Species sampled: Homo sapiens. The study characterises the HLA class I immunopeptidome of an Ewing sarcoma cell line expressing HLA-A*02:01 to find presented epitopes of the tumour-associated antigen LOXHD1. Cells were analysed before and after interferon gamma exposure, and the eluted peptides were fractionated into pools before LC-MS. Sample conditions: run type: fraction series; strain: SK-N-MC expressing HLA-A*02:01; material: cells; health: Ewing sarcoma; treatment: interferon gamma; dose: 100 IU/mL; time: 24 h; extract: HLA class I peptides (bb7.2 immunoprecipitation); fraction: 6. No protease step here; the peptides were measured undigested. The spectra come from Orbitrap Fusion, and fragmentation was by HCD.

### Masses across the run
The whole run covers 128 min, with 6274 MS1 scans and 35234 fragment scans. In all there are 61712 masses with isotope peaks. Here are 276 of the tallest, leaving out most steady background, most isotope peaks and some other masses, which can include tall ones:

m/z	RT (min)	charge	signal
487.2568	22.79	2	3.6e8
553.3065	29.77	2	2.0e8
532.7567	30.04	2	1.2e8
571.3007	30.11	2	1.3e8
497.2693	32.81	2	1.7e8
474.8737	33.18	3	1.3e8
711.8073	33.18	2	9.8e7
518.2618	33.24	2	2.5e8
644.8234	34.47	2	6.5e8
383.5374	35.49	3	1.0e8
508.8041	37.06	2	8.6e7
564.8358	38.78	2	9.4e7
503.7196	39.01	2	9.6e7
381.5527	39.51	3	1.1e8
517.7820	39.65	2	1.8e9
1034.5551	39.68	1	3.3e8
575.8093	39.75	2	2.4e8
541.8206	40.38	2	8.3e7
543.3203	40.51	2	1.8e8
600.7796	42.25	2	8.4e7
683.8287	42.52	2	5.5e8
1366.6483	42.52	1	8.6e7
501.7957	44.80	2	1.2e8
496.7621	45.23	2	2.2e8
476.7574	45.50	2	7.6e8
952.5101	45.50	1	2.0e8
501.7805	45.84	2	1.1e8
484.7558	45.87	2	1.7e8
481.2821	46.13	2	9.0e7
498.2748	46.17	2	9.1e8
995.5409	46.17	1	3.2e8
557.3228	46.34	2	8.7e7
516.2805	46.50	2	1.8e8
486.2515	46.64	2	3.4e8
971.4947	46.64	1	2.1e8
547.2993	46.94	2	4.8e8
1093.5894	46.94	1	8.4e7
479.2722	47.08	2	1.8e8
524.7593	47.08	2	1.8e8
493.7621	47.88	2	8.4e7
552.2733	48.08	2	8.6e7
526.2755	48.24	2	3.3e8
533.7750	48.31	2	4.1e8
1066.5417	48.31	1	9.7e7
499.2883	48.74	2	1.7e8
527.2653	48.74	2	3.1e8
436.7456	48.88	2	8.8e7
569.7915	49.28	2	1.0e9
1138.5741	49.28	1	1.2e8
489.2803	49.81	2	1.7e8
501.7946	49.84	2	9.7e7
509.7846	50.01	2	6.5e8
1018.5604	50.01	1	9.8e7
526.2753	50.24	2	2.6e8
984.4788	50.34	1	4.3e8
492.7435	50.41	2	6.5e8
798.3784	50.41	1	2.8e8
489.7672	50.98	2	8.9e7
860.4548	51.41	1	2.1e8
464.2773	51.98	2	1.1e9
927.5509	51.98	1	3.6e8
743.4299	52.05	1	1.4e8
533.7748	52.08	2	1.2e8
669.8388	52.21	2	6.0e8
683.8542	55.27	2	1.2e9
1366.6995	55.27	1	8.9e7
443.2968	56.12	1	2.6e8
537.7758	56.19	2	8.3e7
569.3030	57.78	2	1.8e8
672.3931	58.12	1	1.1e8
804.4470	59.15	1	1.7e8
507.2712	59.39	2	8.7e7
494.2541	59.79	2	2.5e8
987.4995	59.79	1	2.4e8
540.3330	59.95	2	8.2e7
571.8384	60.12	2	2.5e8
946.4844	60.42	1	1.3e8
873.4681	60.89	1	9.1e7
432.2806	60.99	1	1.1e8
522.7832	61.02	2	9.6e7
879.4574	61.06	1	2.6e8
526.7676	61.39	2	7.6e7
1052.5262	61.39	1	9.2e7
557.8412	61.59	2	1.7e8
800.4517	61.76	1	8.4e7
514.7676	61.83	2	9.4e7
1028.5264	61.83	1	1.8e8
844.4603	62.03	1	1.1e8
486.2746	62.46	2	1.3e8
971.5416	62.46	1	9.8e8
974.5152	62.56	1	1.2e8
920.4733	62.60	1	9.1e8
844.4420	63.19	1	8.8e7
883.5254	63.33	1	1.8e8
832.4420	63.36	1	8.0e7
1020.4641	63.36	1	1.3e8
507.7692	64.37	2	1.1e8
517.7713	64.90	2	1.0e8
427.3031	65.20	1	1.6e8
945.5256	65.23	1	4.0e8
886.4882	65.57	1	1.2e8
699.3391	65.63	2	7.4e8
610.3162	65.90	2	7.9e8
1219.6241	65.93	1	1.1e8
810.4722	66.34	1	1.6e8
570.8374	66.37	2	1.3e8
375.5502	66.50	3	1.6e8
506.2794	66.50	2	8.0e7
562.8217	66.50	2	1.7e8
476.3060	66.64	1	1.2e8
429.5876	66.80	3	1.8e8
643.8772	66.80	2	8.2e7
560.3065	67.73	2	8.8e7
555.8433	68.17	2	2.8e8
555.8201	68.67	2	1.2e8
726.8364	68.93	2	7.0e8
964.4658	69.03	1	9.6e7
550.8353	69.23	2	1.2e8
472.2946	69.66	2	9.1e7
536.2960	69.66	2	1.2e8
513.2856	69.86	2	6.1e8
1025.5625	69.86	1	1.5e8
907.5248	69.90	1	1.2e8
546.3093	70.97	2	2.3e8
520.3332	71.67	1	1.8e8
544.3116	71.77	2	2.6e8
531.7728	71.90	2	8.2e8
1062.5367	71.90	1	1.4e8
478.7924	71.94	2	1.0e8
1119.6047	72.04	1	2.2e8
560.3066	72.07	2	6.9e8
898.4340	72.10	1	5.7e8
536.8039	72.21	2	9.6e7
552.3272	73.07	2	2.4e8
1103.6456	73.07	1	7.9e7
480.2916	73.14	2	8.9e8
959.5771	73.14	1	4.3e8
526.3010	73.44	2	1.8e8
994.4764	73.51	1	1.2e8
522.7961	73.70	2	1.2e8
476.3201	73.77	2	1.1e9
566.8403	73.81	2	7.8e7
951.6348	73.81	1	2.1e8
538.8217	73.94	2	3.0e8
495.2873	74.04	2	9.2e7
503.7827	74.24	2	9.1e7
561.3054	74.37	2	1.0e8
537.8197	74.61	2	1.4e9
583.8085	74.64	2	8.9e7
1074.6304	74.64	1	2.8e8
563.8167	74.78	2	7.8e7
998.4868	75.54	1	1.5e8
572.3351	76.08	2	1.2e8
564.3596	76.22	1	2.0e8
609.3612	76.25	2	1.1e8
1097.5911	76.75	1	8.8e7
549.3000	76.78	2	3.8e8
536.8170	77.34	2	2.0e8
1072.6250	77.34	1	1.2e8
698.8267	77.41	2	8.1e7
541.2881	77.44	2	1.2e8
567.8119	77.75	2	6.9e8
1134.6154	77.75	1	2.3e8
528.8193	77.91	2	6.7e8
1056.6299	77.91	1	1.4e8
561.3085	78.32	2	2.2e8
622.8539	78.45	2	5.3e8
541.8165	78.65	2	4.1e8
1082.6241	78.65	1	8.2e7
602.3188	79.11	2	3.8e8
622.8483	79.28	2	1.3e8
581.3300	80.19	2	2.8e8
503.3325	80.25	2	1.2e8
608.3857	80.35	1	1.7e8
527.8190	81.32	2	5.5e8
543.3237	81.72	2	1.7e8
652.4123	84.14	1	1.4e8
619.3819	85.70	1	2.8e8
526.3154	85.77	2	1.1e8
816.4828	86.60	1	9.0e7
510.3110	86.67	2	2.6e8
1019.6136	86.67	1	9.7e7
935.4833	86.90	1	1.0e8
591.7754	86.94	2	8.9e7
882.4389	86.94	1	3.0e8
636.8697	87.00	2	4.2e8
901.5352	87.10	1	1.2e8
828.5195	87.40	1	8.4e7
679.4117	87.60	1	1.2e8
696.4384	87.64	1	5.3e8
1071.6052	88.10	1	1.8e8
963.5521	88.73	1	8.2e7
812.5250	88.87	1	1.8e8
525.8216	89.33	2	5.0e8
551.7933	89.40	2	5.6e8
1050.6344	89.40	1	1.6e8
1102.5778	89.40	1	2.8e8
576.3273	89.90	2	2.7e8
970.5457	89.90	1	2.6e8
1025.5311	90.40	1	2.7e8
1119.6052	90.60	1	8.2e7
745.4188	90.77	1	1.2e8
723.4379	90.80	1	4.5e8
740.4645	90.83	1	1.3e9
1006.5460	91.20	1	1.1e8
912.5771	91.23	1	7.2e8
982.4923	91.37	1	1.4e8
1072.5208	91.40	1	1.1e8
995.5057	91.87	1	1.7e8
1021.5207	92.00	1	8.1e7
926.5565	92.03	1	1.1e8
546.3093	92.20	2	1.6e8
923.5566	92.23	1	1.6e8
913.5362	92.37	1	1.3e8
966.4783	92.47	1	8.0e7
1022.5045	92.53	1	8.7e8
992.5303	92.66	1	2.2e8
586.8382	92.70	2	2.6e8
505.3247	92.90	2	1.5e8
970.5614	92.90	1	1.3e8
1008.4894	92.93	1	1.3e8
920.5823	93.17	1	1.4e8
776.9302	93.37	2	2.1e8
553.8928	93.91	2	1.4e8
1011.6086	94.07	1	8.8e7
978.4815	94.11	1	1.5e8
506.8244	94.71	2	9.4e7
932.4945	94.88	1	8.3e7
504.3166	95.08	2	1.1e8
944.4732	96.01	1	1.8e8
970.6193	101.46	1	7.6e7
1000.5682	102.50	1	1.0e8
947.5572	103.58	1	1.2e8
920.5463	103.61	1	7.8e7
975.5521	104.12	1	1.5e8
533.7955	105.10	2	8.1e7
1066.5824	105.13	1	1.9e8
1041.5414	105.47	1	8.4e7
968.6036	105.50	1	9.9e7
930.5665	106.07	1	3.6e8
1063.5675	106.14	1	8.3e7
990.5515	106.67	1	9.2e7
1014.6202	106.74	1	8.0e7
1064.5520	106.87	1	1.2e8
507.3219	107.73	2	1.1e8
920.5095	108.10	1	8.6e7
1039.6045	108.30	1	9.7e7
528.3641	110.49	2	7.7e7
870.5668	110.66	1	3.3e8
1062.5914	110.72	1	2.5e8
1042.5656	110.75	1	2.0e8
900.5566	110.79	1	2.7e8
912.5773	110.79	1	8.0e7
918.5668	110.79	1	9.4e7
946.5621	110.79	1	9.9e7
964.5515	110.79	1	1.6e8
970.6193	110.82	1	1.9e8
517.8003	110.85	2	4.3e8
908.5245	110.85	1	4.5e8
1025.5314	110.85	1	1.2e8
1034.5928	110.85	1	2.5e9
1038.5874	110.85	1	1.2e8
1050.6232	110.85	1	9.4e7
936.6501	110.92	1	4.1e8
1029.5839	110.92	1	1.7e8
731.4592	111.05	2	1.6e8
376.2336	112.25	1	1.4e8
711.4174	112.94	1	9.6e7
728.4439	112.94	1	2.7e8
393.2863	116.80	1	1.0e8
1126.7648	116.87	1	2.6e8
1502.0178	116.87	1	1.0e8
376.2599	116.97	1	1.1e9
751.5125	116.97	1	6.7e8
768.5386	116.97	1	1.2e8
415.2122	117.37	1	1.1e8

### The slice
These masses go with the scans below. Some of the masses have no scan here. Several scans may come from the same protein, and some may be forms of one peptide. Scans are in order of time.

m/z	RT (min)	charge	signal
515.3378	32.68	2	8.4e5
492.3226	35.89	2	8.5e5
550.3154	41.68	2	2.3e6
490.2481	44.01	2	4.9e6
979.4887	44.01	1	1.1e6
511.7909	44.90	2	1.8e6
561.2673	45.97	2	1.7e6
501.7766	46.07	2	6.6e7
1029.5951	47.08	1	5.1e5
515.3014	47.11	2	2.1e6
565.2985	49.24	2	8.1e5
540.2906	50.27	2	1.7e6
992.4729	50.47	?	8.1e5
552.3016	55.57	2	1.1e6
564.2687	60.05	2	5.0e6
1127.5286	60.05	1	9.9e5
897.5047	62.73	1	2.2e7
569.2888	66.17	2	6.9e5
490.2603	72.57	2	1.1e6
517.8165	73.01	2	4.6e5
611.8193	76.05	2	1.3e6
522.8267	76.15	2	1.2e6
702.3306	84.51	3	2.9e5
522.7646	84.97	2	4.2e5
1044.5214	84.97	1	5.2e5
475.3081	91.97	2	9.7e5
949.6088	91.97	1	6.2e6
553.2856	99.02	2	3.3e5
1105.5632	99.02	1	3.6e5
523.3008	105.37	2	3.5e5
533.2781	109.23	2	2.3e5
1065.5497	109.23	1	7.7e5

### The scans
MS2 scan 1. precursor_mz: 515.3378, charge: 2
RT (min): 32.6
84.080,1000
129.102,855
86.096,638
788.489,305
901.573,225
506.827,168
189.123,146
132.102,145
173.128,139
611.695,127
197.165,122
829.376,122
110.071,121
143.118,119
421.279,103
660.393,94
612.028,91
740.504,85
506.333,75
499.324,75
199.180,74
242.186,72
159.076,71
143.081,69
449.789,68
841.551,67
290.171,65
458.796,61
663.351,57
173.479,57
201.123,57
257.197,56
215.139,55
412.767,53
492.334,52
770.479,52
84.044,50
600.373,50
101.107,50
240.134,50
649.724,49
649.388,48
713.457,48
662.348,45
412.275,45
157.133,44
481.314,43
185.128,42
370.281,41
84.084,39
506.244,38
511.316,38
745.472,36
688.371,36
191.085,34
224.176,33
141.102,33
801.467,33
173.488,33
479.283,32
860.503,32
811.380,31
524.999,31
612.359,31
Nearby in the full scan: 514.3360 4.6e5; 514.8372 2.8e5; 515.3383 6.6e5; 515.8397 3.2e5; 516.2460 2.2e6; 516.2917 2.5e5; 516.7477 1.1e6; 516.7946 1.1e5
What it could be:
#1 KLKKELTGL - secure, 98%
Protein: E3 ubiquitin-protein ligase TRAF7 (TRAF7, Q6Q0C0)
Annotated peaks: 84.044 = immonium E-H2O | 84.080 = immonium K-NH3 | 86.096 = immonium L/I | 101.107 = a(1) | 132.102 = y(1) | 189.123 = y(2) | 224.176 = b(2)-H2O | 242.186 = b(2) | 290.171 = y(3) | 370.281 = b(3) | 412.275 = b(7)-H2O++ | 412.767 = b(7)-NH3++ | 421.279 = b(7)++ | 449.789 = b(8)++ | 499.324 = internal LKKE | 506.333 = parent-H2O++ | 506.827 = parent-NH3++ | 660.393 = y(6) | 740.504 = b(6) | 770.479 = y(7)-H2O | 788.489 = y(7) | 841.551 = b(7) | 901.573 = y(8)

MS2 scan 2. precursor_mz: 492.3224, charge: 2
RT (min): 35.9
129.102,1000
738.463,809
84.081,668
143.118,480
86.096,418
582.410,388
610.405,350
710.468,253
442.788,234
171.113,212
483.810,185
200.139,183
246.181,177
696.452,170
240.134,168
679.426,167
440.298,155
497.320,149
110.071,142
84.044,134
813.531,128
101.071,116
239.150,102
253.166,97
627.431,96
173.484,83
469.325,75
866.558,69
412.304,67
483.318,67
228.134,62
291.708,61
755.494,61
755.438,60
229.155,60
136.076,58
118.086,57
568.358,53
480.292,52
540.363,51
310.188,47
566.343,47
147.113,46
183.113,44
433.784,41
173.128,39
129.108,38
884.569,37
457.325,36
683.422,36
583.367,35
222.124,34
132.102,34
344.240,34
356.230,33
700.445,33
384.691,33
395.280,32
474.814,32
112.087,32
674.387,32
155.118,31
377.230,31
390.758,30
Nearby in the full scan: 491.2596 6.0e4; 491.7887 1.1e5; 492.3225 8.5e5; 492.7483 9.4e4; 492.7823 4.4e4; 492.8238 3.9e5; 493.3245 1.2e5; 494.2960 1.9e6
What it could be:
#1 AVLRGIQKV - secure, 98%
Protein: DNA-directed RNA polymerase III subunit RPC5 (POLR3E, Q9NVU0)
Annotated peaks: 84.044 = immonium Q-NH3 | 84.081 = immonium K-NH3 | 86.096 = immonium L/I | 101.071 = immonium Q | 112.087 = immonium R-NH3 | 118.086 = y(1) | 143.118 = a(2) | 171.113 = b(2) | 229.155 = y(2)-NH3 | 246.181 = y(2) | 356.230 = y(3)-H2O | 412.304 = a(4) | 433.784 = b(8)++ | 440.298 = b(4) | 469.325 = a(5) | 480.292 = b(5)-NH3 | 483.318 = parent-H2O++ | 483.810 = parent-NH3++ | 497.320 = b(5) | 582.410 = a(6) | 610.405 = b(6) | 683.422 = y(6)-NH3 | 700.445 = y(6) | 710.468 = a(7) | 738.463 = b(7) | 813.531 = y(7) | 866.558 = b(8)

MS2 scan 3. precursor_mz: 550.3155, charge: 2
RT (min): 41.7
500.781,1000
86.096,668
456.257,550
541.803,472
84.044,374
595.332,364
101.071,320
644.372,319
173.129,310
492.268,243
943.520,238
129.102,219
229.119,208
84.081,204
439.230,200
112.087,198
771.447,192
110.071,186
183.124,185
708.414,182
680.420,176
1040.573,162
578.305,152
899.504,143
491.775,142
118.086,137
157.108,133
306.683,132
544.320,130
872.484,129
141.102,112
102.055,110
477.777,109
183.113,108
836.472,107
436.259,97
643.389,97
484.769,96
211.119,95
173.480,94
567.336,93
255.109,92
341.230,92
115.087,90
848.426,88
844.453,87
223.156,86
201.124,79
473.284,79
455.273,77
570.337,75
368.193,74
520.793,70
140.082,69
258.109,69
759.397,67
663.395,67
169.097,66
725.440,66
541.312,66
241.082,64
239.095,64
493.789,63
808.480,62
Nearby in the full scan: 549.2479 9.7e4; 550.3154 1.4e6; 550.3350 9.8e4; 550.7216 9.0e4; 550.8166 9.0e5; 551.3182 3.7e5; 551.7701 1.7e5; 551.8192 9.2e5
What it could be:
#1 RALDRLQEV - secure, 99%
Protein: Serine/threonine-protein phosphatase 2A catalytic subunit alpha isoform (PPP2CA, P67775) (or a close relative)
Annotated peaks: 84.044 = immonium E-H2O | 86.096 = immonium L/I | 101.071 = immonium Q | 102.055 = immonium E | 112.087 = immonium R-NH3 | 118.086 = y(1) | 211.119 = b(2)-NH3 | 229.119 = y(2)-H2O | 306.683 = b(5)++ | 341.230 = b(3) | 439.230 = b(4)-NH3 | 456.257 = b(4) | 491.775 = b(8)++ | 541.312 = parent-H2O++ | 541.803 = parent-NH3++ | 595.332 = b(5)-NH3 | 644.372 = y(5) | 708.414 = b(6)-NH3 | 725.440 = b(6) | 759.397 = y(6) | 836.472 = b(7)-NH3 | 872.484 = y(7) | 943.520 = y(8)

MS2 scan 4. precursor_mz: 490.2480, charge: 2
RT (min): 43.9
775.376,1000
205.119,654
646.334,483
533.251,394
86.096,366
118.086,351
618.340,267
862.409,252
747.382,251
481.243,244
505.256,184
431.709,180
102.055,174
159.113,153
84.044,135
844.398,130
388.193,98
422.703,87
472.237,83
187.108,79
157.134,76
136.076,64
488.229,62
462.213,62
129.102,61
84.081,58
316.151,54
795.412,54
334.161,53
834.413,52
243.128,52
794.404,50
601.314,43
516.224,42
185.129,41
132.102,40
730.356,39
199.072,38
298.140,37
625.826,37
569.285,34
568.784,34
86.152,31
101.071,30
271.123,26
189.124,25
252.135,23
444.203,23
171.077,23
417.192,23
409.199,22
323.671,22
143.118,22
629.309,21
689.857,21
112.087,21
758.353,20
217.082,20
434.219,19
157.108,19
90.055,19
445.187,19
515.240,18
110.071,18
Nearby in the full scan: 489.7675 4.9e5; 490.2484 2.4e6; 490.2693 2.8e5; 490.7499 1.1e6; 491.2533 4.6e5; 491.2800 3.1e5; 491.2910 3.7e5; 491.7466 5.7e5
What it could be:
#1 RMSSALESV - secure, 99%
Protein: Cyclic AMP-dependent transcription factor ATF-3 (ATF3, P18847)
Annotated peaks: 84.044 = immonium E-H2O | 86.096 = immonium L/I | 102.055 = immonium E | 112.087 = immonium R-NH3 | 118.086 = y(1) | 157.134 = internal AL-CO | 185.129 = internal AL | 187.108 = y(2)-H2O | 199.072 = internal ES-H2O | 205.119 = y(2) | 217.082 = internal ES | 271.123 = b(2)-NH3 | 316.151 = y(3)-H2O | 323.671 = b(6)++ | 334.161 = y(3) | 388.193 = b(7)++ | 422.703 = b(8)-H2O++ | 431.709 = b(8)++ | 434.219 = a(4) | 444.203 = b(4)-H2O | 445.187 = b(4)-NH3 | 462.213 = b(4) | 481.243 = parent-H2O++ | 505.256 = a(5) | 515.240 = b(5)-H2O | 516.224 = b(5)-NH3 | 533.251 = b(5) | 618.340 = a(6) | 629.309 = b(6)-NH3 | 646.334 = b(6) | 747.382 = a(7) | 758.353 = b(7)-NH3 | 775.376 = b(7) | 834.413 = a(8) | 844.398 = b(8)-H2O | 862.409 = b(8)

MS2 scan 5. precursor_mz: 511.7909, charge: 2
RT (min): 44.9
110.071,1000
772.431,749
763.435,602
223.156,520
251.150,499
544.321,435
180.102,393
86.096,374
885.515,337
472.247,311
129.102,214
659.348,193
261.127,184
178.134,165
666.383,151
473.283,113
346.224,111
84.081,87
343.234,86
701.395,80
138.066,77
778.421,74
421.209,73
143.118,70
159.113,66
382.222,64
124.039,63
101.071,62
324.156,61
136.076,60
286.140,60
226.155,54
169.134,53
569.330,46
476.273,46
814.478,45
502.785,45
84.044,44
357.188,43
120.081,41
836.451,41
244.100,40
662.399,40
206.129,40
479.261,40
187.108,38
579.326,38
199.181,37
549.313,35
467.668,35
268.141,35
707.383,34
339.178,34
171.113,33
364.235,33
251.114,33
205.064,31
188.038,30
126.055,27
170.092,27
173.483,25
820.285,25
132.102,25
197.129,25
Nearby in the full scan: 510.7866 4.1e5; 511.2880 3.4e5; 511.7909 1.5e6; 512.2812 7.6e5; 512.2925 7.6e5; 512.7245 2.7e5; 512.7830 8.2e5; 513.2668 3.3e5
What it could be:
#1 HLLDGIQRA - secure, 99%
Protein: Cysteine sulfinic acid decarboxylase (CSAD, Q9Y600)
Annotated peaks: 84.044 = immonium Q-NH3 | 86.096 = immonium L/I | 101.071 = immonium Q | 110.071 = immonium H | 143.118 = internal GI-CO | 171.113 = internal GI | 223.156 = a(2) | 251.150 = b(2) | 286.140 = internal LDG | 346.224 = b(3)-H2O | 357.188 = y(3)-NH3 | 364.235 = b(3) | 479.261 = b(4) | 502.785 = parent-H2O++ | 544.321 = y(5) | 659.348 = y(6) | 772.431 = y(7) | 885.515 = y(8)
Probably mixed in: LM[Oxidation]PPPEPKV, charge 2, m/z 512.28; its peaks: 261.127 = b(2) | 343.234 = y(3) | 569.330 = y(5) | 666.383 = y(6) | 763.435 = y(7)

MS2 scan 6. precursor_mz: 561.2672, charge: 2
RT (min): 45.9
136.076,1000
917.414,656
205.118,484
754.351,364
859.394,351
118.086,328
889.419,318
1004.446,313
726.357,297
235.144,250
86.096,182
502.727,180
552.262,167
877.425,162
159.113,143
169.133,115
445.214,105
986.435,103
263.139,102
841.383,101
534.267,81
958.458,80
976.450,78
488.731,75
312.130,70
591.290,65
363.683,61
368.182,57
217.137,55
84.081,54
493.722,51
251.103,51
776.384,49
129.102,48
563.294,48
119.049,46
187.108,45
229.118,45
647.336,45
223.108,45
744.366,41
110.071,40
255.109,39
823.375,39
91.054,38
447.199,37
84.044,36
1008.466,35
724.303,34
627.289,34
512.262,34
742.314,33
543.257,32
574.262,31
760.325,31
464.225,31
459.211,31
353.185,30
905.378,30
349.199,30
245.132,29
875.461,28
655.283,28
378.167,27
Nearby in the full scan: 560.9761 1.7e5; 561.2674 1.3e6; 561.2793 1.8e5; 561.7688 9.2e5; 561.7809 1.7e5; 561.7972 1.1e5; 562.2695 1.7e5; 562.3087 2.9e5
What it could be:
#1 YVDRGYYSV - secure, 99%
Protein: Serine/threonine-protein phosphatase 2A catalytic subunit alpha isoform (PPP2CA, P67775) (or a close relative)
Annotated peaks: 118.086 = y(1) | 136.076 = immonium Y | 187.108 = y(2)-H2O | 205.118 = y(2) | 223.108 = internal YS-CO | 235.144 = a(2) | 251.103 = internal YS | 263.139 = b(2) | 363.683 = y(6)-H2O++ | 368.182 = y(3) | 378.167 = b(3) | 459.211 = b(7)++ | 493.722 = b(8)-H2O++ | 502.727 = b(8)++ | 534.267 = b(4) | 552.262 = parent-H2O++ | 563.294 = a(5) | 574.262 = b(5)-NH3 | 591.290 = b(5) | 726.357 = y(6)-H2O | 744.366 = y(6) | 754.351 = b(6) | 841.383 = y(7)-H2O | 859.394 = y(7) | 889.419 = a(7) | 917.414 = b(7) | 958.458 = y(8) | 976.450 = a(8) | 986.435 = b(8)-H2O | 1004.446 = b(8)

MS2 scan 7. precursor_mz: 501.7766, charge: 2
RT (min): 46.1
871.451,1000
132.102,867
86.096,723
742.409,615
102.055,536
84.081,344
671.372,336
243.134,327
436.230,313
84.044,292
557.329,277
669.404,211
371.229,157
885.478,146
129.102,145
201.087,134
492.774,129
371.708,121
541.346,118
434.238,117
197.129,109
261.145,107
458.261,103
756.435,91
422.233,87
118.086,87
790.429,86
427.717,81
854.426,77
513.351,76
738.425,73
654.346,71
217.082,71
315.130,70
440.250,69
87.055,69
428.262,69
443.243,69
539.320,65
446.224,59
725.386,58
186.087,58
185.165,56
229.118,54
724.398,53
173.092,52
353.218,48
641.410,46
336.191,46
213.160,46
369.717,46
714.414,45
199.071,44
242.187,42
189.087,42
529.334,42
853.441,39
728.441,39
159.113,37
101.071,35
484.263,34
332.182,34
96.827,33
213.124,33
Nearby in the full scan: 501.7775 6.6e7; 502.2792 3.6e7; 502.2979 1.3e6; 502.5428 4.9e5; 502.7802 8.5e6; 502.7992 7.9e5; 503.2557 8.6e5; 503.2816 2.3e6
What it could be:
#1 KLESVNAEL - secure, 99%
Protein: Cyclic AMP-dependent transcription factor ATF-3 (ATF3, P18847)
Annotated peaks: 84.044 = immonium E-H2O | 84.081 = immonium K-NH3 | 86.096 = immonium L/I | 87.055 = immonium N | 102.055 = immonium E | 132.102 = y(1) | 173.092 = internal AE-CO | 186.087 = internal NA | 189.087 = internal ES-CO | 199.071 = internal ES-H2O | 201.087 = internal AE | 217.082 = internal ES | 242.187 = b(2) | 243.134 = y(2)-H2O | 261.145 = y(2) | 315.130 = internal NAE | 332.182 = y(3) | 336.191 = b(6)++ | 353.218 = b(3)-H2O | 371.229 = b(3) | 371.708 = b(7)++ | 427.717 = b(8)-NH3++ | 436.230 = b(8)++ | 440.250 = b(4)-H2O | 446.224 = y(4) | 458.261 = b(4) | 492.774 = parent-H2O++ | 529.334 = a(5) | 539.320 = b(5)-H2O | 557.329 = b(5) | 654.346 = b(6)-NH3 | 671.372 = b(6) | 714.414 = a(7) | 724.398 = b(7)-H2O | 725.386 = b(7)-NH3 | 742.409 = b(7) | 853.441 = b(8)-H2O | 854.426 = b(8)-NH3 | 871.451 = b(8)

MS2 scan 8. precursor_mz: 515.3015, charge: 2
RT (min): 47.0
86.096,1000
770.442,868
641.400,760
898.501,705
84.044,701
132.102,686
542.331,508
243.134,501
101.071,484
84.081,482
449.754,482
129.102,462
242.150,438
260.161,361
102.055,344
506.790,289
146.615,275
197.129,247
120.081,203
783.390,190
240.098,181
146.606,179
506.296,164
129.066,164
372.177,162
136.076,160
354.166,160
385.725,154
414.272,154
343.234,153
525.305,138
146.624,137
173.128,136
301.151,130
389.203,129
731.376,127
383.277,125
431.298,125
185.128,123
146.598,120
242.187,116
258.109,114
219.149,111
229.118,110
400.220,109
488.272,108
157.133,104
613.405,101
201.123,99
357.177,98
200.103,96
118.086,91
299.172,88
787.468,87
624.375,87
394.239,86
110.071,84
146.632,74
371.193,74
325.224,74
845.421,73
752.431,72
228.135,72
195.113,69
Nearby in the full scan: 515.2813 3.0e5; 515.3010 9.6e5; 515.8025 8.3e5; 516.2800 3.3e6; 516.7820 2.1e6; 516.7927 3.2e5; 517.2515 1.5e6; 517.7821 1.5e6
What it could be:
#1 KLTAQVEQL - secure, 99%
Protein: Nuclear mitotic apparatus protein 1 (NUMA1, Q14980)
Annotated peaks: 84.044 = immonium E-H2O | 84.081 = immonium K-NH3 | 86.096 = immonium L/I | 101.071 = immonium Q | 102.055 = immonium E | 132.102 = y(1) | 200.103 = internal AQ | 201.123 = internal VE-CO | 228.135 = internal QV | 229.118 = internal VE | 240.098 = internal EQ-H2O | 242.150 = y(2)-H2O | 242.187 = b(2) | 243.134 = y(2)-NH3 | 258.109 = internal EQ | 260.161 = y(2) | 299.172 = internal AQV | 301.151 = internal TAQ | 325.224 = b(3)-H2O | 343.234 = b(3) | 357.177 = internal QVE | 371.193 = y(3)-H2O | 372.177 = y(3)-NH3 | 385.725 = b(7)++ | 389.203 = y(3) | 400.220 = internal TAQV | 414.272 = b(4) | 449.754 = b(8)++ | 488.272 = y(4) | 506.296 = parent-H2O++ | 506.790 = parent-NH3++ | 525.305 = b(5)-NH3 | 542.331 = b(5) | 613.405 = a(6) | 624.375 = b(6)-NH3 | 641.400 = b(6) | 752.431 = b(7)-H2O | 770.442 = b(7) | 898.501 = b(8)

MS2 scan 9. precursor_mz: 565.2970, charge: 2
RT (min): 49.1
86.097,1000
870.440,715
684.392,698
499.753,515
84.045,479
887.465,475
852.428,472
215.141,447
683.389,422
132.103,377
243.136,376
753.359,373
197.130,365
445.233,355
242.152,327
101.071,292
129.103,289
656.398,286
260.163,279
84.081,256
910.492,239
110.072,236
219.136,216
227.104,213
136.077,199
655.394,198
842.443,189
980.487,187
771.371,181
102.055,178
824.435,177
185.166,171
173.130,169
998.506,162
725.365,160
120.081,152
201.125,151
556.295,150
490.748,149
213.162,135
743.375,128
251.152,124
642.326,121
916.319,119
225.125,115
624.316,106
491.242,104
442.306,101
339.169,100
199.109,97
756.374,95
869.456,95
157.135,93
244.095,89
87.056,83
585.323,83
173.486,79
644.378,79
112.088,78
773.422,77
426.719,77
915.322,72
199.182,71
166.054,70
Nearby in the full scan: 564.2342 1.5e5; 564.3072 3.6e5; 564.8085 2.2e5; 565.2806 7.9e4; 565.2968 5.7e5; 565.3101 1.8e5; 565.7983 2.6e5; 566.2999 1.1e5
What it could be:
#1 ELNEREVQL - secure, 99%
Protein: RNA-binding motif protein, X-linked 2 (RBMX2, Q9Y388)
Annotated peaks: 84.045 = immonium E-H2O | 86.097 = immonium L/I | 87.056 = immonium N | 101.071 = immonium Q | 102.055 = a(1) | 112.088 = immonium R-NH3 | 132.103 = y(1) | 215.141 = a(2) | 225.125 = b(2)-H2O | 242.152 = y(2)-H2O | 243.136 = b(2) | 244.095 = internal NE | 260.163 = y(2) | 339.169 = b(3)-H2O | 426.719 = b(7)-H2O++ | 490.748 = b(8)-H2O++ | 491.242 = b(8)-NH3++ | 499.753 = b(8)++ | 556.295 = parent-H2O++ | 624.316 = b(5)-H2O | 642.326 = b(5) | 644.378 = y(5) | 743.375 = a(6) | 753.359 = b(6)-H2O | 771.371 = b(6) | 773.422 = y(6) | 842.443 = a(7) | 852.428 = b(7)-H2O | 869.456 = y(7)-H2O | 870.440 = b(7) | 887.465 = y(7) | 980.487 = b(8)-H2O | 998.506 = b(8)

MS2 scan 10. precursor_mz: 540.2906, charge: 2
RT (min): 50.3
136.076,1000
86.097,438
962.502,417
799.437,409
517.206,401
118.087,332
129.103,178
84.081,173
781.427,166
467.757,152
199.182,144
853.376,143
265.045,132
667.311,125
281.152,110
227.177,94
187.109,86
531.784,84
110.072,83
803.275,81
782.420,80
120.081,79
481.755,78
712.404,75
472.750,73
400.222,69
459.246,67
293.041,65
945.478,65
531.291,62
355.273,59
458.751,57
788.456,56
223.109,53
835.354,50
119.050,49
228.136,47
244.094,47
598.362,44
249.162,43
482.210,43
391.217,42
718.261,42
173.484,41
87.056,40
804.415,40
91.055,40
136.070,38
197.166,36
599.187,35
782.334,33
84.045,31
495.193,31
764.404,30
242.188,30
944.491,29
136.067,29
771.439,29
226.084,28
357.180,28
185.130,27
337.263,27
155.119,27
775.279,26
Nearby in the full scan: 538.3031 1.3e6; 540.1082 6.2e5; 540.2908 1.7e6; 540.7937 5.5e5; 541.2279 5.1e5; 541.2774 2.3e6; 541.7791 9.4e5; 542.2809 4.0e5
What it could be:
#1 KLLNENSYV - secure, 99%
Protein: Transferrin receptor protein 1 (TFRC, P02786)
Annotated peaks: 84.045 = immonium E-H2O | 84.081 = immonium K-NH3 | 86.097 = immonium L/I | 87.056 = immonium N | 118.087 = y(1) | 136.076 = immonium Y | 199.182 = internal LL-CO | 226.084 = internal NE-H2O | 227.177 = internal LL | 228.136 = internal LN | 242.188 = b(2) | 244.094 = internal NE | 281.152 = y(2) | 337.263 = b(3)-H2O | 355.273 = b(3) | 357.180 = internal LNE | 391.217 = b(7)-H2O++ | 400.222 = b(7)++ | 472.750 = b(8)-H2O++ | 481.755 = b(8)++ | 531.291 = parent-H2O++ | 531.784 = parent-NH3++ | 598.362 = b(5) | 712.404 = b(6) | 771.439 = a(7) | 781.427 = b(7)-H2O | 799.437 = b(7) | 944.491 = b(8)-H2O | 945.478 = b(8)-NH3 | 962.502 = b(8)

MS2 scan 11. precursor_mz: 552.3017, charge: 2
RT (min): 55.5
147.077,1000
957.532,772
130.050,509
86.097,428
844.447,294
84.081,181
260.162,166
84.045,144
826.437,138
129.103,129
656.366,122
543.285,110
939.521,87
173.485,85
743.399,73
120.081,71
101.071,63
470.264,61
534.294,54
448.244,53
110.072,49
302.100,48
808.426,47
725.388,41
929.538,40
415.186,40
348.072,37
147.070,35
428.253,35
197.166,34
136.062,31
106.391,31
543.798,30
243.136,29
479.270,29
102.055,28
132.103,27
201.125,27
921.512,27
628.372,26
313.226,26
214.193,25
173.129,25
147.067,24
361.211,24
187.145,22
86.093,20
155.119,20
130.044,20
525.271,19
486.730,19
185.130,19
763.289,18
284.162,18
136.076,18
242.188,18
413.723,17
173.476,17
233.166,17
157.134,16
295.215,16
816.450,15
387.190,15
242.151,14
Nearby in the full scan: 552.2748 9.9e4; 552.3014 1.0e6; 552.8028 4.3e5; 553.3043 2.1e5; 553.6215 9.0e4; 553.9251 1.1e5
What it could be:
#1 KLADDLSTLQ - secure, 99%
Protein: Nuclear mitotic apparatus protein 1 (NUMA1, Q14980)
Annotated peaks: 84.045 = immonium Q-NH3 | 84.081 = immonium K-NH3 | 86.097 = immonium L/I | 101.071 = immonium Q | 130.050 = y(1)-NH3 | 147.077 = y(1) | 157.134 = internal LA-CO | 173.129 = internal LS-CO | 185.130 = internal LA | 201.125 = internal LS | 214.193 = a(2) | 242.151 = y(2)-H2O | 242.188 = b(2) | 243.136 = y(2)-NH3 | 260.162 = y(2) | 295.215 = b(3)-H2O | 302.100 = internal ADD | 313.226 = b(3) | 361.211 = y(3) | 413.723 = b(8)-H2O++ | 415.186 = internal LADD | 428.253 = b(4) | 448.244 = y(4) | 470.264 = b(9)-H2O++ | 479.270 = b(9)++ | 525.271 = b(5)-H2O | 543.285 = b(5) | 628.372 = a(6) | 656.366 = b(6) | 725.388 = b(7)-H2O | 743.399 = b(7) | 816.450 = a(8) | 826.437 = b(8)-H2O | 844.447 = b(8) | 929.538 = a(9) | 939.521 = b(9)-H2O | 957.532 = b(9)

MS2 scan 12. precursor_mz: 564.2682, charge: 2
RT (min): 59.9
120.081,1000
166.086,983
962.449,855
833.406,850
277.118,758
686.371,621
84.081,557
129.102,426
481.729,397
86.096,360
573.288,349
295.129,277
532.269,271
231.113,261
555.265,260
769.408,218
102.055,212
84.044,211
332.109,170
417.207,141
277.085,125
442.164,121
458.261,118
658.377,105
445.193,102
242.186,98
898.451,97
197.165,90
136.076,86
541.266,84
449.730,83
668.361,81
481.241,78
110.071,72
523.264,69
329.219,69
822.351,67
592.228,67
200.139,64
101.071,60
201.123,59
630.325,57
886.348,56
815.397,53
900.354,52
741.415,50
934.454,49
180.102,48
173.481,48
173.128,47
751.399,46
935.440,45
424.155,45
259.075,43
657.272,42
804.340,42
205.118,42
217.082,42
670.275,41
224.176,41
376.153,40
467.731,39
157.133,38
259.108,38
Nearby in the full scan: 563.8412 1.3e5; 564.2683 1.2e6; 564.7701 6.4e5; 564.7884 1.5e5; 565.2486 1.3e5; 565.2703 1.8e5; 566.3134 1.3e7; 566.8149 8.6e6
What it could be:
#1 KLSEDLM[Oxidation]EF - secure, 99%
Protein: E3 ubiquitin-protein ligase TRAF7 (TRAF7, Q6Q0C0)
Annotated peaks: 84.044 = immonium E-H2O | 84.081 = immonium K-NH3 | 86.096 = immonium L/I | 102.055 = immonium E | 120.081 = immonium F | 166.086 = y(1) | 173.128 = internal LS-CO | 201.123 = internal LS | 217.082 = internal SE | 224.176 = b(2)-H2O | 242.186 = b(2) | 259.075 = internal M[Oxidation]E-H2O | 277.085 = internal M[Oxidation]E | 277.118 = y(2)-H2O | 295.129 = y(2) | 329.219 = b(3) | 332.109 = internal SED | 376.153 = internal DLM[Oxidation] | 417.207 = b(7)++ | 424.155 = y(3)-H2O | 442.164 = y(3) | 445.193 = internal LSED | 458.261 = b(4) | 481.729 = b(8)++ | 532.269 = parent-CH4SO++ | 555.265 = parent-H2O++ | 573.288 = b(5) | 658.377 = a(6) | 668.361 = b(6)-H2O | 670.275 = y(5) | 686.371 = b(6) | 769.408 = b(7)-CH4SO | 815.397 = b(7)-H2O | 822.351 = y(7)-CH4SO | 833.406 = b(7) | 886.348 = y(7) | 898.451 = b(8)-CH4SO | 934.454 = a(8) | 935.440 = y(8)-CH4SO | 962.449 = b(8)

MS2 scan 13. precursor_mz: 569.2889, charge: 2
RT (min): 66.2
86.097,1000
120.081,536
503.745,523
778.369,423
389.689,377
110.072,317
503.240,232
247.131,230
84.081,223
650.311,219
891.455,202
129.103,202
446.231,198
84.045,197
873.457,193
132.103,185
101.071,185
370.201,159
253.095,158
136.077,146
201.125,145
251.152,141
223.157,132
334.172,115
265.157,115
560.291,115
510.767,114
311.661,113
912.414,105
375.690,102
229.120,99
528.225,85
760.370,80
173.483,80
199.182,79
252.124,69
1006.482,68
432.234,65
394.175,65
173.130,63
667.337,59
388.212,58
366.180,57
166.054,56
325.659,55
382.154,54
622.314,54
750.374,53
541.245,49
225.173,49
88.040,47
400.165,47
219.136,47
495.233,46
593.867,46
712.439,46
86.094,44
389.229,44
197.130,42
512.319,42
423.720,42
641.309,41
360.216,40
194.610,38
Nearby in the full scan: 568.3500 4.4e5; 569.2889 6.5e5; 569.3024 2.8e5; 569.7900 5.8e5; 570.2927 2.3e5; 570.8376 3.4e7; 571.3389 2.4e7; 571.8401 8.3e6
What it could be:
#1 HIHDFQIDL - secure, 99%
Protein: DNA-directed RNA polymerase I subunit RPA49 (POLR1E, Q9GZS1)
Annotated peaks: 84.045 = immonium Q-NH3 | 86.097 = immonium L/I | 88.040 = immonium D | 101.071 = immonium Q | 110.072 = immonium H | 120.081 = immonium F | 132.103 = y(1) | 223.157 = a(2) | 229.120 = y(2)-H2O | 247.131 = y(2) | 251.152 = b(2) | 252.124 = b(4)++ | 253.095 = internal HD | 325.659 = b(5)++ | 360.216 = y(3) | 366.180 = internal IHD | 370.201 = b(3)-H2O | 388.212 = b(3) | 389.689 = b(6)++ | 400.165 = internal HDF | 446.231 = b(7)++ | 495.233 = b(8)-NH3++ | 503.240 = b(4) | 503.745 = b(8)++ | 528.225 = internal HDFQ | 560.291 = parent-H2O++ | 622.314 = a(5) | 650.311 = b(5) | 750.374 = y(6) | 778.369 = b(6) | 891.455 = b(7) | 1006.482 = b(8)

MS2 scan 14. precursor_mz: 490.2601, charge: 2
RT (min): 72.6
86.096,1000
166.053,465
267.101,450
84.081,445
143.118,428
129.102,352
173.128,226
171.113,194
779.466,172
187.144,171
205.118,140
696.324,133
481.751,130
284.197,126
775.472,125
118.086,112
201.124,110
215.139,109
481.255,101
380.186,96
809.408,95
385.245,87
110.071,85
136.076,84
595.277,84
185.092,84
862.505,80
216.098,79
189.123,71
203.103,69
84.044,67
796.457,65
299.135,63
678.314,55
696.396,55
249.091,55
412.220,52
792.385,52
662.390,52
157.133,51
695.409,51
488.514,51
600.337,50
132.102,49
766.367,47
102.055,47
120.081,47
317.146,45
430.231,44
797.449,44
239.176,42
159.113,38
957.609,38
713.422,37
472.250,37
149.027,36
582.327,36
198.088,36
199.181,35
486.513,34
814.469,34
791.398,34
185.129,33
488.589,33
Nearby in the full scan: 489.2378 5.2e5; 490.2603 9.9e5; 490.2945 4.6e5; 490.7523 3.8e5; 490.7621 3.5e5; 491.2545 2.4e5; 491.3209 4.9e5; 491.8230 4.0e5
What it could be:
#1 GLLTNTLTM[Oxidation] - secure, 99%
Protein: Cytochrome c oxidase subunit 3 (MT-CO3, P00414)
Annotated peaks: 86.096 = immonium L/I | 102.055 = y(1)-CH4SO | 143.118 = a(2) | 166.053 = y(1) | 171.113 = b(2) | 187.144 = internal LT-CO | 198.088 = internal TN-H2O | 203.103 = y(2)-CH4SO | 215.139 = internal LT | 216.098 = internal TN | 249.091 = y(2)-H2O | 267.101 = y(2) | 284.197 = b(3) | 299.135 = internal TNT-H2O | 317.146 = internal TNT | 380.186 = y(3) | 385.245 = b(4) | 430.231 = internal LTNT | 481.255 = parent-H2O++ | 481.751 = parent-NH3++ | 582.327 = b(6)-H2O | 595.277 = y(5) | 600.337 = b(6) | 678.314 = y(6)-H2O | 695.409 = b(7)-H2O | 696.324 = y(6) | 696.396 = b(7)-NH3 | 713.422 = b(7) | 791.398 = y(7)-H2O | 792.385 = y(7)-NH3 | 796.457 = b(8)-H2O | 797.449 = b(8)-NH3 | 809.408 = y(7) | 814.469 = b(8)
Probably mixed in: SLYKGLLSV, charge 2, m/z 490.29; its peaks: 118.086 = y(1) | 201.124 = b(2) | 205.118 = y(2) | 662.390 = b(6) | 775.472 = b(7) | 779.466 = y(7) | 862.505 = b(8)

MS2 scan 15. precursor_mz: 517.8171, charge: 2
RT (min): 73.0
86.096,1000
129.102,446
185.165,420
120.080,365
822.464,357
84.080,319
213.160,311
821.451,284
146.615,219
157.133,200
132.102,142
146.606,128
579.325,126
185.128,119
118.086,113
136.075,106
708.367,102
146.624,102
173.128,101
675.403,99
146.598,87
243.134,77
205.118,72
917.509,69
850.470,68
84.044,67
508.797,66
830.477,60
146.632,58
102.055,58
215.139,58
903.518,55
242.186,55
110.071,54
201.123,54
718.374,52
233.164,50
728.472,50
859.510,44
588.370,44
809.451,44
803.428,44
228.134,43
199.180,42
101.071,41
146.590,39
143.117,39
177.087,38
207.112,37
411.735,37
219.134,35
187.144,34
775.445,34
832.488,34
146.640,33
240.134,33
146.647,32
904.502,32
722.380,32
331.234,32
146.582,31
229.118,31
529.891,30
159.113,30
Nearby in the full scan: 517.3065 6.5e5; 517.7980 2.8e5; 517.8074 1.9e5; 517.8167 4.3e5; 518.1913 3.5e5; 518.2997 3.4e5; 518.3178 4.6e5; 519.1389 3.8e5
What it could be:
#1 VLFSGSLKAI - probable, 95%
Protein: E3 ubiquitin-protein ligase TRAF7 (TRAF7, Q6Q0C0)
Annotated peaks: 84.080 = immonium K-NH3 | 86.096 = immonium L/I | 120.080 = immonium F | 132.102 = y(1) | 173.128 = internal SL-CO | 185.128 = y(2)-H2O | 185.165 = a(2) | 201.123 = internal SL | 213.160 = b(2) | 242.186 = internal LK | 331.234 = y(3) | 411.735 = y(8)++ | 588.370 = y(6) | 675.403 = y(7) | 822.464 = y(8) | 832.488 = b(8) | 903.518 = b(9)

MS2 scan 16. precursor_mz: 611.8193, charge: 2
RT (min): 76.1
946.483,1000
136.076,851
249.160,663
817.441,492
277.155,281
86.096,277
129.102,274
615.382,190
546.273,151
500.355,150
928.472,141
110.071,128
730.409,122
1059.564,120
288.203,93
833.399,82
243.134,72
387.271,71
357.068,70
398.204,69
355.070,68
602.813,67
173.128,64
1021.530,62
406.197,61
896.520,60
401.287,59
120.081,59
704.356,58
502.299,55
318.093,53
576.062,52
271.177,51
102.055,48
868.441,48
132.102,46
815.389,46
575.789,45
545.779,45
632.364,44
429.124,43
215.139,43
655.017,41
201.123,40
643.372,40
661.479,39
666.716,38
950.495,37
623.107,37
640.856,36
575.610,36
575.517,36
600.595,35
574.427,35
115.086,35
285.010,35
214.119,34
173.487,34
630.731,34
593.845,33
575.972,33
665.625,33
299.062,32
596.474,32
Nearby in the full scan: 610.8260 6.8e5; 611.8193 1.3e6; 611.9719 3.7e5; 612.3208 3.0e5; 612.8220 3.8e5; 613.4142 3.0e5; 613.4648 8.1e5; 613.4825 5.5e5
What it could be:
#1 YLESDDVLRL - secure, 99%
Protein: Transmembrane protein 131-like (TMEM131L, A2VDJ0)
Annotated peaks: 86.096 = immonium L/I | 102.055 = immonium E | 132.102 = y(1) | 136.076 = immonium Y | 215.139 = internal LE-CO | 243.134 = internal LE | 249.160 = a(2) | 271.177 = y(2)-NH3 | 277.155 = b(2) | 288.203 = y(2) | 318.093 = internal SDD | 401.287 = y(3) | 406.197 = b(3) | 500.355 = y(4) | 546.273 = b(9)++ | 602.813 = parent-H2O++ | 615.382 = y(5) | 730.409 = y(6) | 817.441 = y(7) | 928.472 = y(8)-H2O | 946.483 = y(8) | 1059.564 = y(9)

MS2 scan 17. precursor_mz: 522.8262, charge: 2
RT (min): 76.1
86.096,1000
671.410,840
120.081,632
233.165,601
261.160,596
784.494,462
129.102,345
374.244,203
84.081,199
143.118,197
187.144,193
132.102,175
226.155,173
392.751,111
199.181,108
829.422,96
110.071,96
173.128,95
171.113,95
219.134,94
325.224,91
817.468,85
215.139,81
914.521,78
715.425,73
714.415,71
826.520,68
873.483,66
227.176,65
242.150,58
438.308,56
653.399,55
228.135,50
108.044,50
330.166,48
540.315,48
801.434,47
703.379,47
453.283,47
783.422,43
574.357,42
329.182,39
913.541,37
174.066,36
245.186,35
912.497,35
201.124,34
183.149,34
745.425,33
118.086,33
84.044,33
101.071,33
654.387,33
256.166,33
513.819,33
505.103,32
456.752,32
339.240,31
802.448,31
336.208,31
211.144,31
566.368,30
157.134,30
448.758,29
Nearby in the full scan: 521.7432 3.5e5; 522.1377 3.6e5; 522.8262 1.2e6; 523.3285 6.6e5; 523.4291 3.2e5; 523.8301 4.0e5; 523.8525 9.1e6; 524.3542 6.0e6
What it could be:
#1 FLLPKVQSI - secure, 99%
Protein: Transmembrane protein 131-like (TMEM131L, A2VDJ0)
Annotated peaks: 84.044 = immonium Q-NH3 | 84.081 = immonium K-NH3 | 86.096 = immonium L/I | 101.071 = immonium Q | 120.081 = immonium F | 132.102 = y(1) | 183.149 = internal LP-CO | 199.181 = internal LL-CO | 201.124 = y(2)-H2O | 211.144 = internal LP | 219.134 = y(2) | 226.155 = internal PK | 227.176 = internal LL | 228.135 = internal VQ | 233.165 = a(2) | 261.160 = b(2) | 325.224 = internal PKV | 329.182 = y(3)-H2O | 330.166 = y(3)-NH3 | 336.208 = y(6)++ | 339.240 = internal LPK | 374.244 = b(3) | 392.751 = y(7)++ | 438.308 = internal LPKV | 453.283 = b(4)-H2O | 513.819 = parent-H2O++ | 540.315 = internal PKVQS | 574.357 = y(5) | 653.399 = y(6)-H2O | 654.387 = y(6)-NH3 | 671.410 = y(6) | 784.494 = y(7) | 826.520 = b(7)

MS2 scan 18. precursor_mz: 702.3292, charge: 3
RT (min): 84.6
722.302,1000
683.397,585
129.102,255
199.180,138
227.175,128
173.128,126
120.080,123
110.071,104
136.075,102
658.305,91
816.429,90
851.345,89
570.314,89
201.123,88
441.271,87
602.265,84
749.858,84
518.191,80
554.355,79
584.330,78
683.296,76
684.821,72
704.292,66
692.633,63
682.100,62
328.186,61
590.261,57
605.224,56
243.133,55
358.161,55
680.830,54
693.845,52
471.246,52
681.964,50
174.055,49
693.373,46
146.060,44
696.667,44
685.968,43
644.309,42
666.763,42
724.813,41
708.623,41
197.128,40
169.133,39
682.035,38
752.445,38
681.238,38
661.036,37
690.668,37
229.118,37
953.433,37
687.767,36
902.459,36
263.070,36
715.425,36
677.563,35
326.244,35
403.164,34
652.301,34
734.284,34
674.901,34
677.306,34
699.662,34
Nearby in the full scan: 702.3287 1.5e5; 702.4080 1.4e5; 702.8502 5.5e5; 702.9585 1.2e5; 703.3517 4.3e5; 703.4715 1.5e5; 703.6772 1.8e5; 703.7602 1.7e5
What it could be: unassigned

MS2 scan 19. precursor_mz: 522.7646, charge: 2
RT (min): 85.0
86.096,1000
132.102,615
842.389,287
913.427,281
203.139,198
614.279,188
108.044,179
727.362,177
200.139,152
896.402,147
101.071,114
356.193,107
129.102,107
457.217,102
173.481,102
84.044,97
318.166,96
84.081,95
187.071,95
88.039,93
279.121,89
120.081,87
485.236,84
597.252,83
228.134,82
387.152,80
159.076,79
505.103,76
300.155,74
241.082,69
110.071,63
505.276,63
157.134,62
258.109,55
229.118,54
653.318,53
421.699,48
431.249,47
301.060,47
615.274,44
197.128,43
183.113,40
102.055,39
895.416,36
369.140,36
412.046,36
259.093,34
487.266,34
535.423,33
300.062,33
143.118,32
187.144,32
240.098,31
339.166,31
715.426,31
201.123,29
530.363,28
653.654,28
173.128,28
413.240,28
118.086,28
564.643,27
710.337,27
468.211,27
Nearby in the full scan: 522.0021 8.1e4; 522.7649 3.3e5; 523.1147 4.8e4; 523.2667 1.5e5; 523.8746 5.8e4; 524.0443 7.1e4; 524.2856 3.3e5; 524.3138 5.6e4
What it could be:
#1 NLQEEIDAL - secure, 99%
Protein: Prefoldin subunit 4 (PFDN4, Q9NQP4)
Annotated peaks: 84.044 = immonium E-H2O | 86.096 = immonium L/I | 88.039 = immonium D | 101.071 = immonium Q | 102.055 = immonium E | 132.102 = y(1) | 159.076 = internal DA-CO | 187.071 = internal DA | 200.139 = a(2) | 201.123 = internal ID-CO | 203.139 = y(2) | 228.134 = b(2) | 229.118 = internal ID | 240.098 = internal QE-H2O | 241.082 = internal EE-H2O | 258.109 = internal QE | 259.093 = internal EE | 300.155 = y(3)-H2O | 318.166 = y(3) | 339.166 = b(3)-NH3 | 356.193 = b(3) | 369.140 = internal QEE-H2O | 387.152 = internal QEE | 413.240 = y(4)-H2O | 431.249 = y(4) | 468.211 = b(4)-NH3 | 485.236 = b(4) | 597.252 = b(5)-NH3 | 614.279 = b(5) | 710.337 = b(6)-NH3 | 727.362 = b(6) | 842.389 = b(7) | 895.416 = b(8)-H2O | 896.402 = b(8)-NH3 | 913.427 = b(8)

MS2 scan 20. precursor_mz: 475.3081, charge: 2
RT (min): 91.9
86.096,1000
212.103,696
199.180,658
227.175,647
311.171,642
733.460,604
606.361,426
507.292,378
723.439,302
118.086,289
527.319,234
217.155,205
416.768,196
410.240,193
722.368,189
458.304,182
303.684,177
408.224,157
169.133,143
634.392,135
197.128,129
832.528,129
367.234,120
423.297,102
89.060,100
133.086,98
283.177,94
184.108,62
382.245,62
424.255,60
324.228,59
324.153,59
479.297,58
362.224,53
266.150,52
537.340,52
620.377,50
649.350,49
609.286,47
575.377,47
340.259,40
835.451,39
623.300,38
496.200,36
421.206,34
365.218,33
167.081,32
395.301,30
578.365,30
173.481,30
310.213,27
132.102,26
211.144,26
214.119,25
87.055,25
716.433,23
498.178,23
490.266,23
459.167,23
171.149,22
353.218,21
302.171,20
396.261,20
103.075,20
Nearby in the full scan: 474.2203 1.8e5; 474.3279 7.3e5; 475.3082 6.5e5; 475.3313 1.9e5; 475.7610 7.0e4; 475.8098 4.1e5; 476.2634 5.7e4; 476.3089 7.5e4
What it could be:
#1 ILPVPNVVV - secure, 99%
Protein: Protein RCC2 (RCC2, Q9P258)
Annotated peaks: 86.096 = immonium L/I | 87.055 = immonium N | 118.086 = y(1) | 169.133 = internal PV-CO | 184.108 = internal PN-CO | 197.128 = internal PV | 199.180 = a(2) | 211.144 = internal LP | 212.103 = internal PN | 214.119 = internal NV | 217.155 = y(2) | 227.175 = b(2) | 310.213 = internal LPV | 311.171 = internal VPN | 324.228 = b(3) | 395.301 = a(4) | 408.224 = internal PVPN | 410.240 = internal VPNV | 423.297 = b(4) | 507.292 = internal PVPNV | 527.319 = y(5) | 606.361 = internal PVPNVV | 634.392 = b(6) | 716.433 = b(7)-NH3 | 723.439 = y(7) | 733.460 = b(7) | 832.528 = b(8)

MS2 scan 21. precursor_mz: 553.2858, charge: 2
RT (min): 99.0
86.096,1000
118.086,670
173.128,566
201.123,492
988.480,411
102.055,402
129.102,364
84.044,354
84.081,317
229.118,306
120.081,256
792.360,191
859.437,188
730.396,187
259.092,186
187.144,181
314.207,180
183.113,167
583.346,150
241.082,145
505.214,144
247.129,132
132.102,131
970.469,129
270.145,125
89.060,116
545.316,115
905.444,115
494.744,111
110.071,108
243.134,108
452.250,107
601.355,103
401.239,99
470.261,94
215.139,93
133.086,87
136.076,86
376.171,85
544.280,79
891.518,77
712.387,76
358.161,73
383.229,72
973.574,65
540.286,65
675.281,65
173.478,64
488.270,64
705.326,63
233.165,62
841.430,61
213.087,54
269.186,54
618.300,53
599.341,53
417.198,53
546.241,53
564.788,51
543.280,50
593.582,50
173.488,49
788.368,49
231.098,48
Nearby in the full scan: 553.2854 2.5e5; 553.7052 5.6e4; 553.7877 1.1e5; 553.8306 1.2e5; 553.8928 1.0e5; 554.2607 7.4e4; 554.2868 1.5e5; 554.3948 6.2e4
What it could be:
#1 SLISSLEEEV - secure, 99%
Protein: Nuclear mitotic apparatus protein 1 (NUMA1, Q14980)
Annotated peaks: 84.044 = immonium E-H2O | 86.096 = immonium L/I | 102.055 = immonium E | 118.086 = y(1) | 173.128 = a(2) | 183.113 = b(2)-H2O | 201.123 = b(2) | 215.139 = internal LE-CO | 229.118 = y(2)-H2O | 231.098 = internal EE-CO | 241.082 = internal EE-H2O | 243.134 = internal LE | 247.129 = y(2) | 259.092 = internal EE | 314.207 = b(3) | 358.161 = y(3)-H2O | 376.171 = y(3) | 383.229 = b(4)-H2O | 401.239 = b(4) | 417.198 = internal SSLE | 470.261 = b(5)-H2O | 488.270 = b(5) | 505.214 = y(4) | 544.280 = parent-H2O++ | 583.346 = b(6)-H2O | 601.355 = b(6) | 618.300 = y(5) | 705.326 = y(6) | 712.387 = b(7)-H2O | 730.396 = b(7) | 792.360 = y(7) | 841.430 = b(8)-H2O | 859.437 = b(8) | 905.444 = y(8) | 970.469 = b(9)-H2O | 988.480 = b(9)

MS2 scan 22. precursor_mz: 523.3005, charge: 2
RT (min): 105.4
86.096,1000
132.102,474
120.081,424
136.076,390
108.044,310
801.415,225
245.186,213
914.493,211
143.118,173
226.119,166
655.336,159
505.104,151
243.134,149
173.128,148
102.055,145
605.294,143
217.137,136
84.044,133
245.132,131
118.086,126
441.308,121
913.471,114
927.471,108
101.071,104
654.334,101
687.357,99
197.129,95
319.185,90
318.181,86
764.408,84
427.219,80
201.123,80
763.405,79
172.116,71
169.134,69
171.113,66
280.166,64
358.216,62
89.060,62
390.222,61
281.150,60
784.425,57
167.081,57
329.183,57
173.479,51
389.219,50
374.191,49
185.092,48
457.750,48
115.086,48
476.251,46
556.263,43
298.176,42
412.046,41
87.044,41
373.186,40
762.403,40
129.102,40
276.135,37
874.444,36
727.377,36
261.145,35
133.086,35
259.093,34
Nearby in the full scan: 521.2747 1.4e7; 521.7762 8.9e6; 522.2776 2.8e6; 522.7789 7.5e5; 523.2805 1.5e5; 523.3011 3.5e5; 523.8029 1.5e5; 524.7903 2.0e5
What it could be:
#1 SLQFEPVLL - secure, 99%
Protein: Transmembrane protein 131-like (TMEM131L, A2VDJ0)
Annotated peaks: 84.044 = immonium E-H2O | 86.096 = immonium L/I | 101.071 = immonium Q | 102.055 = immonium E | 120.081 = immonium F | 132.102 = y(1) | 169.134 = internal PV-CO | 173.128 = a(2) | 197.129 = internal PV | 201.123 = b(2) | 245.186 = y(2) | 276.135 = internal QF | 329.183 = b(3) | 389.219 = internal LQF | 441.308 = y(4) | 476.251 = b(4) | 605.294 = b(5) | 801.415 = b(7) | 914.493 = b(8)

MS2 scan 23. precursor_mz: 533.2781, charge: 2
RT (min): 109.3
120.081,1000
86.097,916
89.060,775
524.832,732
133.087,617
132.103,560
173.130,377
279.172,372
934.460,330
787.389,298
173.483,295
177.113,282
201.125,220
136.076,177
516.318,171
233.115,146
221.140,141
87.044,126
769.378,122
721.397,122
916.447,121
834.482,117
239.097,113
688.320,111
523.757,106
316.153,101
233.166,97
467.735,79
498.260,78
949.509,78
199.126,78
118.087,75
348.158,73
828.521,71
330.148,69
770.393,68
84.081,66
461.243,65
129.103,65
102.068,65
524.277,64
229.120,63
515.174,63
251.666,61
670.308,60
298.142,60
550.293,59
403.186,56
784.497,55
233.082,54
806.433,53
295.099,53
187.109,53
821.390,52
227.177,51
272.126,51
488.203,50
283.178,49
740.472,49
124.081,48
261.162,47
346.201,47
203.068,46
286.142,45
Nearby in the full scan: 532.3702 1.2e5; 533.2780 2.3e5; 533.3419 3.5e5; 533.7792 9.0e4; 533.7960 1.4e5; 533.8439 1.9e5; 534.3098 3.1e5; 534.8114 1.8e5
What it could be:
#1 SLDSLGDVFL - secure, 99%
Protein: Nuclear mitotic apparatus protein 1 (NUMA1, Q14980)
Annotated peaks: 86.097 = immonium L/I | 120.081 = immonium F | 132.103 = y(1) | 173.130 = a(2) | 201.125 = b(2) | 203.068 = internal DS | 229.120 = internal LD | 261.162 = y(2)-H2O | 272.126 = internal GDV | 279.172 = y(2) | 286.142 = internal LGD | 298.142 = b(3)-H2O | 316.153 = b(3) | 403.186 = b(4) | 498.260 = b(5)-H2O | 524.277 = parent-H2O++ | 550.293 = y(5) | 670.308 = b(7)-H2O | 688.320 = b(7) | 769.378 = b(8)-H2O | 787.389 = b(8) | 916.447 = b(9)-H2O | 934.460 = b(9)

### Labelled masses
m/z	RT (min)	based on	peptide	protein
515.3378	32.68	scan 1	KLKKELTGL	TRAF7
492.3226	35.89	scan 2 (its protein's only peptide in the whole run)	AVLRGIQKV	POLR3E (rests on one peptide)
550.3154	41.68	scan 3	RALDRLQEV	PPP2CA (or a close relative)
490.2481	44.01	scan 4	RMSSALESV	ATF3
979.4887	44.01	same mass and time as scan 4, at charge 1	RMSSALESV	ATF3
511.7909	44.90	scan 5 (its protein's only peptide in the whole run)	HLLDGIQRA	CSAD (rests on one peptide)
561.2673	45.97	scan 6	YVDRGYYSV	PPP2CA (or a close relative)
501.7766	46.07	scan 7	KLESVNAEL	ATF3
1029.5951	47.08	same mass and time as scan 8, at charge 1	KLTAQVEQL	NUMA1
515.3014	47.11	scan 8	KLTAQVEQL	NUMA1
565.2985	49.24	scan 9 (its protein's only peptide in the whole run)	ELNEREVQL	RBMX2 (rests on one peptide)
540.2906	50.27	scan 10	KLLNENSYV	TFRC
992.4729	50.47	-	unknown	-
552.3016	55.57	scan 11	KLADDLSTLQ	NUMA1
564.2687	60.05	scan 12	KLSEDLM[Oxidation]EF	TRAF7
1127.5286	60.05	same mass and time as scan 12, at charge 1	KLSEDLM[Oxidation]EF	TRAF7
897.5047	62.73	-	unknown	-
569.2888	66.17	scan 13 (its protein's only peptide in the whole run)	HIHDFQIDL	POLR1E (rests on one peptide)
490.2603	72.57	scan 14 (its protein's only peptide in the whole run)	GLLTNTLTM[Oxidation]	MT-CO3 (rests on one peptide)
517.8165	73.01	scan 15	VLFSGSLKAI	TRAF7
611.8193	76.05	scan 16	YLESDDVLRL	TMEM131L
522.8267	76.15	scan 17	FLLPKVQSI	TMEM131L
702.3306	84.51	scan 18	unknown	-
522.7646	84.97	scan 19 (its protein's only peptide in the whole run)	NLQEEIDAL	PFDN4 (rests on one peptide)
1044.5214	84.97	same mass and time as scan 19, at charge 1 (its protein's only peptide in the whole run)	NLQEEIDAL	PFDN4 (rests on one peptide)
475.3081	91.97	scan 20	ILPVPNVVV	RCC2
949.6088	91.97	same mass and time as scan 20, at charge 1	ILPVPNVVV	RCC2
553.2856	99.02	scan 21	SLISSLEEEV	NUMA1
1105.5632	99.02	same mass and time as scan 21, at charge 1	SLISSLEEEV	NUMA1
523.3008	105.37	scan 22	SLQFEPVLL	TMEM131L
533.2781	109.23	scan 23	SLDSLGDVFL	NUMA1
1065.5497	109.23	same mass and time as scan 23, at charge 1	SLDSLGDVFL	NUMA1

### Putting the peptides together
- Scans 1, 12 and 15: 3 peptides of E3 ubiquitin-protein ligase TRAF7 (TRAF7, Q6Q0C0). These scans cover residues 346-354, 491-500 and 511-519 of its 670 residues.
- Scans 3 and 6: 2 peptides of Serine/threonine-protein phosphatase 2A catalytic subunit alpha isoform (PPP2CA, P67775). These scans cover residues 86-94 and 181-189 of its 309 residues. Each could also come from a close relative.
- Scans 4 and 7: 2 peptides of Cyclic AMP-dependent transcription factor ATF-3 (ATF3, P18847). These scans cover residues 57-65 and 120-128 of its 181 residues.
- Scans 8, 11, 21 and 23: 4 peptides of Nuclear mitotic apparatus protein 1 (NUMA1, Q14980). These scans cover residues 897-906, 1225-1234, 1532-1540 and 1789-1798 of its 2115 residues.
- Scans 16, 17 and 22: 3 peptides of Transmembrane protein 131-like (TMEM131L, A2VDJ0). These scans cover residues 206-214, 249-258 and 329-337 of its 1609 residues.